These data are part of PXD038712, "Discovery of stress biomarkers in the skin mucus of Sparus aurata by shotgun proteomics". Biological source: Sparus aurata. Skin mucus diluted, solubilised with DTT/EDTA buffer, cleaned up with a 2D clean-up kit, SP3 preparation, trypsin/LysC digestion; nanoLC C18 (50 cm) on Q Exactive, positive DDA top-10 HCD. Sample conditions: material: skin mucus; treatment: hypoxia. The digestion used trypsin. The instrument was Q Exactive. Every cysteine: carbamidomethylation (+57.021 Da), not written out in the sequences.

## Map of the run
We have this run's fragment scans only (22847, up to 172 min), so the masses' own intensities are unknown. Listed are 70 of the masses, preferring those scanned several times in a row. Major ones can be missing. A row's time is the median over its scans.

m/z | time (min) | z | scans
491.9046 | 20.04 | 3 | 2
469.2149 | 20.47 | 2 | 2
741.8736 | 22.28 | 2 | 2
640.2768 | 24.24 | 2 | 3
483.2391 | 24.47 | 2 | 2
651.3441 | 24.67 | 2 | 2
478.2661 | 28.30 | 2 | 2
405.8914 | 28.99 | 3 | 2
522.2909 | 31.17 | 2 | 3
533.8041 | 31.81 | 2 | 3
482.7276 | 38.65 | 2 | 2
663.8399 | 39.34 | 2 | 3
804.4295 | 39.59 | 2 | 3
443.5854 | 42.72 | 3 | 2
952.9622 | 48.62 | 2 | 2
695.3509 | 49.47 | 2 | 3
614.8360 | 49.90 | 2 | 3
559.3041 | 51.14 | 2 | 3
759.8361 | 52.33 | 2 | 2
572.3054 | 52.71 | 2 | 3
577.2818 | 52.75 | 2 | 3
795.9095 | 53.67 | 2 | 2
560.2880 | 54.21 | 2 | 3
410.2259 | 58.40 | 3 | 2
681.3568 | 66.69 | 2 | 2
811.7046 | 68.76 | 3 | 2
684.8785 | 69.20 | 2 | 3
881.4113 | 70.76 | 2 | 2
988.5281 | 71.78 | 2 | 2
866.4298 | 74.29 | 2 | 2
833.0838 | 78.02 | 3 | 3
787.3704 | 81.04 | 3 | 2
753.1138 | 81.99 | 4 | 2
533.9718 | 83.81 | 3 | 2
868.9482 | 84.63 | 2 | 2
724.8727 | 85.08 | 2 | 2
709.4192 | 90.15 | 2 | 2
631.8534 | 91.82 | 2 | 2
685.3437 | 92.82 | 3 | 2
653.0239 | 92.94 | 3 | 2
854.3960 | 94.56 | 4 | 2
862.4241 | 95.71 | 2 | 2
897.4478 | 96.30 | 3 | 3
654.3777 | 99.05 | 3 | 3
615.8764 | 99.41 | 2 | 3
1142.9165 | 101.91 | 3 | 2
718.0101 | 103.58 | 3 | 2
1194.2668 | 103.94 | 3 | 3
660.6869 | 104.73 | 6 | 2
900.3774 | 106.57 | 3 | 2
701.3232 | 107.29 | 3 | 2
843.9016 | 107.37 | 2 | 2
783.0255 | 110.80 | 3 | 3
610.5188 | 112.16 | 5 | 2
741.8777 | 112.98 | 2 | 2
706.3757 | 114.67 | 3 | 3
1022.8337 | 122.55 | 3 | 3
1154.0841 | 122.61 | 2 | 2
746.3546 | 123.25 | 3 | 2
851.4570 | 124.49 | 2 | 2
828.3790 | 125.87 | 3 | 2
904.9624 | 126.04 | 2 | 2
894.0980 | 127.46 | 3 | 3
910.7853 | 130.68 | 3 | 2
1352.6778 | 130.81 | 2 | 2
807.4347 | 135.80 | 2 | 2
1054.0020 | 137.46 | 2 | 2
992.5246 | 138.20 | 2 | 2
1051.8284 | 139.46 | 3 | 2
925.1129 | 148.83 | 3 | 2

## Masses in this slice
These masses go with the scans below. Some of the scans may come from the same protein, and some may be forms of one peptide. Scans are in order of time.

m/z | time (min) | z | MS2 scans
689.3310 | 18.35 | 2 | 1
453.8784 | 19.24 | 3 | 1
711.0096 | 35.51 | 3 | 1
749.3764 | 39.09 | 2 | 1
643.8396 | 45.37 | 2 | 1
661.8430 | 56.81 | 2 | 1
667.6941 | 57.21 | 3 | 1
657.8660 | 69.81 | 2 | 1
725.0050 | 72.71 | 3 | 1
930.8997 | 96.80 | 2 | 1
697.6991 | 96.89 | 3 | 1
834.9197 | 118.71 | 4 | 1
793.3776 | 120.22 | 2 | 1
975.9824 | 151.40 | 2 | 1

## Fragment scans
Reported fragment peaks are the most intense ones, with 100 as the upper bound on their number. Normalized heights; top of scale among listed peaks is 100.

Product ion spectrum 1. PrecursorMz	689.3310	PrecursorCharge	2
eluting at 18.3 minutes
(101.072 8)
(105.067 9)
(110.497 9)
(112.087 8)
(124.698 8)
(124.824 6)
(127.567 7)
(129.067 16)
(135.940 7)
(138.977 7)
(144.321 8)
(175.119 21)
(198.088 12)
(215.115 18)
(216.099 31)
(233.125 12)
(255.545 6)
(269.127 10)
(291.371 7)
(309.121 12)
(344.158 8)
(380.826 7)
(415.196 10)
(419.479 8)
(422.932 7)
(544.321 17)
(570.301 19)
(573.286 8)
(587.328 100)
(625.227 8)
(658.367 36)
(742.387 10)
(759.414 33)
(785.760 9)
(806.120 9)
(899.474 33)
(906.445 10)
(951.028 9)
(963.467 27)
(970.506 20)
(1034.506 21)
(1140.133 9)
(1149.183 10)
What it could be:
1. QGGTAGRSDTSAGGR: 60%
Ions assigned:
963.467: y10
1034.506: y11
175.119: y1
215.115: a3
415.196: b5
906.445: y9
344.158: b4
112.087: imm(R-NH3)
101.072: a1

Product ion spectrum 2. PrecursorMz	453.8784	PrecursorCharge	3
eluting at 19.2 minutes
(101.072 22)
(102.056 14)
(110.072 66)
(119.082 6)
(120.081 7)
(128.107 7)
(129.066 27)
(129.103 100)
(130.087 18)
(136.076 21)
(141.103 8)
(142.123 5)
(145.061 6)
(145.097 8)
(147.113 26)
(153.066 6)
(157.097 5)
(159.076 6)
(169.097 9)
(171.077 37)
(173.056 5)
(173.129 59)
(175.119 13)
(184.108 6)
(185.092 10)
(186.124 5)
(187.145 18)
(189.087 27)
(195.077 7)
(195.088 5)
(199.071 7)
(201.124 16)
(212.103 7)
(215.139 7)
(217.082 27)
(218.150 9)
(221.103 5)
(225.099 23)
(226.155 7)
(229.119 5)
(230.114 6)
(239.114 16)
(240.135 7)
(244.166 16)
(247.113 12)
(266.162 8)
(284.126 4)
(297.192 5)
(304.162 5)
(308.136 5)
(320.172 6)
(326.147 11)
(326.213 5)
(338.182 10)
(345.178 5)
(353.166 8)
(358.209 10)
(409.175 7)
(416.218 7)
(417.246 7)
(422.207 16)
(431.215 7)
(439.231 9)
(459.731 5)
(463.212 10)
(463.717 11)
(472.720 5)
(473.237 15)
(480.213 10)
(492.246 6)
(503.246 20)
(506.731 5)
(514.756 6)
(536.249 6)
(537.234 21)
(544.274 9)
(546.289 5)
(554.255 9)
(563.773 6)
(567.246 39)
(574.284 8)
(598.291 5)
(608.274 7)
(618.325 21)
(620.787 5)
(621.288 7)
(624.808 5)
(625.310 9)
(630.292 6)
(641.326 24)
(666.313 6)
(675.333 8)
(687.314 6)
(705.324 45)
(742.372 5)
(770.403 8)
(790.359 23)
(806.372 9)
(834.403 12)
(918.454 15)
What it could be: no peptide assigned
A peptide near this m/z would explain some peaks: NPSVKPAVSAM(+15.99)DK, 3+, precursor 453.90. Ions: y1 147.113, b2 212.103, y3 409.175, y4 480.213, y5 567.246, y6 666.313, y8 834.403

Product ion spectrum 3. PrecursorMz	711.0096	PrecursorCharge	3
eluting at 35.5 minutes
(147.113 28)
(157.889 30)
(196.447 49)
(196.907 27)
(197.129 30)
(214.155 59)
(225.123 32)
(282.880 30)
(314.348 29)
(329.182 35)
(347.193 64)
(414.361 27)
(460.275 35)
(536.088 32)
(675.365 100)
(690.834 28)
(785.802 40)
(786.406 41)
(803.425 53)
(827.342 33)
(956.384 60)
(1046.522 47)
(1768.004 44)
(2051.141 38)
What it could be:
1. QLDDKDEEINQQSQLAEK: 90%
Ions assigned:
675.365: y6
347.193: y3
956.384: b8-NH3
214.155: a2
803.425: y7
786.406: y7-NH3
329.182: a3
460.275: y4
827.342: b7-NH3
225.123: b2-NH3
147.113: y1

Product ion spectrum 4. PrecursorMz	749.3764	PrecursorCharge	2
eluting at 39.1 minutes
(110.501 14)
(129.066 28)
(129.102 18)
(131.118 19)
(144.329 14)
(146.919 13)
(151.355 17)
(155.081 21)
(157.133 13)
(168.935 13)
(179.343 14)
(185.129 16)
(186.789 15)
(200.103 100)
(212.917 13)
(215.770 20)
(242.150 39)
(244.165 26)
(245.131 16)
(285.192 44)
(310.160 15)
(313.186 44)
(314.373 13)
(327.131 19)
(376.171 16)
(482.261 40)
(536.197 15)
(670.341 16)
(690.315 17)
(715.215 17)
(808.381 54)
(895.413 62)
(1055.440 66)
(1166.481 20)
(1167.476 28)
What it could be: unknown

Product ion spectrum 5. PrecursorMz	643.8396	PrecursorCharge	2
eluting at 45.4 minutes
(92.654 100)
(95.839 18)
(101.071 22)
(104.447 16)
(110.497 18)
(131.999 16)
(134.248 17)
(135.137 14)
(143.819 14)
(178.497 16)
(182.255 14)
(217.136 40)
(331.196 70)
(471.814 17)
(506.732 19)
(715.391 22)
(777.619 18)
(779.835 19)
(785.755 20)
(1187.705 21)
What it could be: no peptide assigned

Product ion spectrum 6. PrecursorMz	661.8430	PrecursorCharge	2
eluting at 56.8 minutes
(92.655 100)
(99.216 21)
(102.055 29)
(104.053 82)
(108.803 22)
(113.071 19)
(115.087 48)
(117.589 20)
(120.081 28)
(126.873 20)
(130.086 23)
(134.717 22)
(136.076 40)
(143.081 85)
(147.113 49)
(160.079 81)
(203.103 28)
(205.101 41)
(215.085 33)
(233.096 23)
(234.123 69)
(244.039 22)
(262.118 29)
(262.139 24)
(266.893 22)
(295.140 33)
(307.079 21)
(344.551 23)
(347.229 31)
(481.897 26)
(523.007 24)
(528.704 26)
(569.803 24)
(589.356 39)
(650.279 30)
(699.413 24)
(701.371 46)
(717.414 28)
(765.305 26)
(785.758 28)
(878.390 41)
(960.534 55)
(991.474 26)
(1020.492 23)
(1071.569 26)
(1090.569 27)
What it could be: unassigned

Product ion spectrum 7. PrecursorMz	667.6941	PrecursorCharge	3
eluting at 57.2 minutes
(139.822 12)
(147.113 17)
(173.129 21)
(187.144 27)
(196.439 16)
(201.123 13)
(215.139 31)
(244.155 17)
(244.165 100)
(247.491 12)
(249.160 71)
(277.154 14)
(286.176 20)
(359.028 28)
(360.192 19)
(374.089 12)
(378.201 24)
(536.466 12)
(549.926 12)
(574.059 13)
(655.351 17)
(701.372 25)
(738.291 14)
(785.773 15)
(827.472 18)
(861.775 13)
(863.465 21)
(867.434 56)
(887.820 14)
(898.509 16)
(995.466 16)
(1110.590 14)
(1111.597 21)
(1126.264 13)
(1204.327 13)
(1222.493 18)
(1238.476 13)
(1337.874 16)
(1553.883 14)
What it could be:
1. LYTLALTDPDAPSRKDPK: 90%
Ions assigned:
244.165: y2
249.160: a2
378.201: b3
286.176: internal-TLA
360.192: b3-H2O
827.472: y7
147.113: y1
898.509: y8
1110.590: y10
277.154: b2

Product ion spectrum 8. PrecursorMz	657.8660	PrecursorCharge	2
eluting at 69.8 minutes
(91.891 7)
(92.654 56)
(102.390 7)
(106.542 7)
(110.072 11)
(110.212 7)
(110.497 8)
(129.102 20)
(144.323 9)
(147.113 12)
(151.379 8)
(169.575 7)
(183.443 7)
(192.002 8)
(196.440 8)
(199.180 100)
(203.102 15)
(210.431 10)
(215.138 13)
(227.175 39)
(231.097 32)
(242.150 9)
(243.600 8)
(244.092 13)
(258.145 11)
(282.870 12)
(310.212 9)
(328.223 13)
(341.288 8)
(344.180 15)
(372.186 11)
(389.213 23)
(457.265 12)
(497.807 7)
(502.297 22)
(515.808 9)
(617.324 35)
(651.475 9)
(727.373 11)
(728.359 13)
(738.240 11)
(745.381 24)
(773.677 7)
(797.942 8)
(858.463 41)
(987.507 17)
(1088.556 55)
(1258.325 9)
What it could be:
1. LITELQDLNQK: 70%
2. LLTELQDLNQK: 30%
The I/L forms fit the peaks equally well.
Ions assigned under the best match:
199.180: a2
1088.556: y9
858.463: y7
227.175: b2
617.324: y5
231.097: internal-TE
745.381: y6
389.213: y3
502.297: y4
129.102: y1-H2O
987.507: y8
344.180: internal-ITE
203.102: internal-TE-CO
244.092: internal-QD
215.138: internal-IT
728.359: y6-NH3
328.223: b3
457.265: b4
147.113: y1
727.373: y6-H2O
372.186: y3-NH3
258.145: y2-NH3
242.150: internal-LQ
310.212: b3-H2O

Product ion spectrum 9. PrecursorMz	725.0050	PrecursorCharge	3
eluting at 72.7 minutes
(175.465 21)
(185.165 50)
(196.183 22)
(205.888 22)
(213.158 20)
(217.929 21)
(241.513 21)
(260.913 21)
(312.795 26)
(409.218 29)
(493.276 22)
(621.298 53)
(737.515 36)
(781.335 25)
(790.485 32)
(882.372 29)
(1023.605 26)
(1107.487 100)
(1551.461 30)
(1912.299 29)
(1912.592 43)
What it could be:
1. VLENFYGKDPQTCPDFSR: 90%
Ions assigned:
1107.487: y9
621.298: y5
185.165: a2
882.372: y7
409.218: y3
781.335: y6
213.158: b2

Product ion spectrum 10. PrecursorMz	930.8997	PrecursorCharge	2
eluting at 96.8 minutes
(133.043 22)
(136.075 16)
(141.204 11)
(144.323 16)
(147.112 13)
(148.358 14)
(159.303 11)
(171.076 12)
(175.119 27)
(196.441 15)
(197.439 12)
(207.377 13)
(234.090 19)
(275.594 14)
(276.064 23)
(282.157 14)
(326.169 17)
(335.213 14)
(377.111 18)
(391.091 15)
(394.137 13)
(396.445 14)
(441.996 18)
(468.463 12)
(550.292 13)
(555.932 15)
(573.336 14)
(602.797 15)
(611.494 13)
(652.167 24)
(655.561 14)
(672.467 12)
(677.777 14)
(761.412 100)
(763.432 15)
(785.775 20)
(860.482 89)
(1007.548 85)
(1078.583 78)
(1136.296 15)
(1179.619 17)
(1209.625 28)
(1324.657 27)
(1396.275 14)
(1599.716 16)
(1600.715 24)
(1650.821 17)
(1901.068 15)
What it could be:
1. CTDCDMAFVTSGELVR: 99%
Ions assigned:
761.412: y7
860.482: y8
1007.548: y9
1078.583: y10
1209.625: y11
1324.657: y12
175.119: y1
1600.715: y14 iso1
652.167: b5
276.064: internal-DC
133.043: a1
234.090: a2
377.111: b3
1599.716: y14
391.091: internal-DCD
573.336: y5

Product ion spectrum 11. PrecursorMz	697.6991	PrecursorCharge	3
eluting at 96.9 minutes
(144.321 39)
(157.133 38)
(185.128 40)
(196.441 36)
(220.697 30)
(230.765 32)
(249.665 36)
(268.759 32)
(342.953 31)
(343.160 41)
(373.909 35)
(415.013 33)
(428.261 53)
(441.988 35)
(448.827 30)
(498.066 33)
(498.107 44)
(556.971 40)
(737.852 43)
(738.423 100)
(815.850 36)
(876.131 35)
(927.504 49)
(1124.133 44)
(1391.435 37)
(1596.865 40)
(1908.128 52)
What it could be:
1. ALDNILNDQPASTPNVPGVR: 60%
Ions assigned:
738.423: y7
428.261: y4
343.160: internal-LDN
185.128: b2
157.133: a2

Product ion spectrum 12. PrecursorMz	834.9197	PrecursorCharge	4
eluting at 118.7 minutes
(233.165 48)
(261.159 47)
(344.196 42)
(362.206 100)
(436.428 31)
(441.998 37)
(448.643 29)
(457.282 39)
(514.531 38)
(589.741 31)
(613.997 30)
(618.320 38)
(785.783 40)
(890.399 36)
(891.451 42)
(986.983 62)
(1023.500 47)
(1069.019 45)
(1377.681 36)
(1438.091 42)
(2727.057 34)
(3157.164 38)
What it could be:
1. IFTLPEQCLVYPAHDYLGQTVSSVGEERK: 60%
Ions assigned:
362.206: b3
986.983: y18++
233.165: a2
261.159: b2
891.451: y8
344.196: b3-H2O
457.282: b4-H2O
618.320: y5

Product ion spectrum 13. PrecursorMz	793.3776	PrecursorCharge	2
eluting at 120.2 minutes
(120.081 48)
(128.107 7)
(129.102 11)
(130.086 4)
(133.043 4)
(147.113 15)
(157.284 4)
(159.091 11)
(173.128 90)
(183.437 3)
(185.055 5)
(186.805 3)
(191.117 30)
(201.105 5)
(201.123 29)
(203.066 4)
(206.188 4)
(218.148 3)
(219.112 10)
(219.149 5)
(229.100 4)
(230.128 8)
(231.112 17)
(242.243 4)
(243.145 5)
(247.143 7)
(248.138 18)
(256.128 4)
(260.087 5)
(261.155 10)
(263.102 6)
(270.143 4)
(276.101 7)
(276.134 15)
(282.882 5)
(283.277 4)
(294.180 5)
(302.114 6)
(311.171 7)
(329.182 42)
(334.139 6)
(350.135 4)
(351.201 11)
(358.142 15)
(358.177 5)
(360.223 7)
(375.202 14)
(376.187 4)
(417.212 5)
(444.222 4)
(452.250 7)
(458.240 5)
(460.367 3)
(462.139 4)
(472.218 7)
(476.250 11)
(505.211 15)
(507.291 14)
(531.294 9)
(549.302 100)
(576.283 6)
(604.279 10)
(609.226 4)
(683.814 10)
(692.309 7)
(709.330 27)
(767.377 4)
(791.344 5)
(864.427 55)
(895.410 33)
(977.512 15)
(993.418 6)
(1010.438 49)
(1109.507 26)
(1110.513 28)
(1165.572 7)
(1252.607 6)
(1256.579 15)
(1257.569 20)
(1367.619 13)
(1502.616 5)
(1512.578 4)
What it could be:
1. AFDSGMLPMEFVNK: 90%
Ions assigned:
864.427: y7
120.081: imm(F)
191.117: a2
977.512: y8
358.142: internal-PME
147.113: y1
505.211: internal-PMEF
507.291: y4
1367.619: y12
129.102: y1-H2O
219.112: b2
604.279: internal-PMEFV
261.155: y2
1165.572: y10
276.101: internal-SGM
360.223: y3
334.139: b3
1252.607: y11
260.087: internal-DSG
358.177: internal-EFV-H2O
243.145: y2-H2O
350.135: internal-FDS
130.086: y1-NH3
767.377: y6
609.226: b6
376.187: internal-EFV
Apparently also in the isolation window: SIQFVDWCPTGFK, 2+, precursor 792.88. Ions: b2 201.123, y2 294.180, b3 329.182, y3 351.201, y4 452.250, b4 476.250, y5 549.302, y6 709.330, y7 895.410, y8 1010.438, y9 1109.507, y10 1256.579

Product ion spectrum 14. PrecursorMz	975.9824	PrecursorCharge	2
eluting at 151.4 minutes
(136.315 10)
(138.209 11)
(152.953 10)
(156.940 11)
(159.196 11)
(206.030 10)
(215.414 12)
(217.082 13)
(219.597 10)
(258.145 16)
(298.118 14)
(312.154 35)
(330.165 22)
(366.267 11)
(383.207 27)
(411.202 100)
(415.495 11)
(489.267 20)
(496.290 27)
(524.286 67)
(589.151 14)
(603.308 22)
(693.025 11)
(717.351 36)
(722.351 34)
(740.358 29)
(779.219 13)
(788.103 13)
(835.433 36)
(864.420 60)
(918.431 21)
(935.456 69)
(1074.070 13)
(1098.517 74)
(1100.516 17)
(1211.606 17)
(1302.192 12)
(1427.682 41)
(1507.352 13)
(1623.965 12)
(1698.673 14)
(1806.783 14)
What it could be:
1. (-17.03)-QWLIDTLYAFNGGNVEK: 99%
Ions assigned:
411.202: b3
1098.517: y10
935.456: y9
524.286: b4
864.420: y8
1427.682: y13
835.433: b7-H2O
717.351: y7
312.154: internal-IDT-H2O
722.351: b6-H2O
740.358: b6
496.290: a4
383.207: a3
330.165: internal-IDT
603.308: y6
918.431: y9-NH3
489.267: y4
1211.606: y11
258.145: y2-H2O
298.118: b2
217.082: internal-DT

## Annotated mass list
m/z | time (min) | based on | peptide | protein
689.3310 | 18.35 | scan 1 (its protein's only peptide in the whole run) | QGGTAGRSDTSAGGR (uncertain) | MAST1, if the peptide is right (rests on one peptide)
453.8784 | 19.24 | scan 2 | unassigned | -
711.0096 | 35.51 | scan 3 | QLDDKDEEINQQSQLAEK | KIF5B
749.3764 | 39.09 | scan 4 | unassigned | -
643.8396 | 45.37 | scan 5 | unassigned | -
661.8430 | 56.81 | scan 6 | unassigned | -
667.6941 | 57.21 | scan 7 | LYTLALTDPDAPSRKDPK | pebp1
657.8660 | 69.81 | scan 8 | LITELQDLNQK (I or L uncertain) | KIF5B
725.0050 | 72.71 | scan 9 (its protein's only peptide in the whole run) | VLENFYGKDPQTCPDFSR | ALDH3B2 (rests on one peptide)
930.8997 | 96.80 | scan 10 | CTDCDMAFVTSGELVR | CTCF
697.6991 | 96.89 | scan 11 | ALDNILNDQPASTPNVPGVR (uncertain) | KIF5B, if the peptide is right
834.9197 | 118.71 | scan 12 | IFTLPEQCLVYPAHDYLGQTVSSVGEERK (uncertain) | ETHE1, if the peptide is right
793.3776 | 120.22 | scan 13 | AFDSGMLPMEFVNK | ACLY
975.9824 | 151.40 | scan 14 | (-17.03)-QWLIDTLYAFNGGNVEK | PSMD13

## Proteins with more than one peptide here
- Scans 3 and 8: 2 peptides of Kinesin-like protein (KIF5B, A0A671WMP3). These scans cover residues 429-446 and 727-737 of its 963 residues. Scan 11 may belong here too.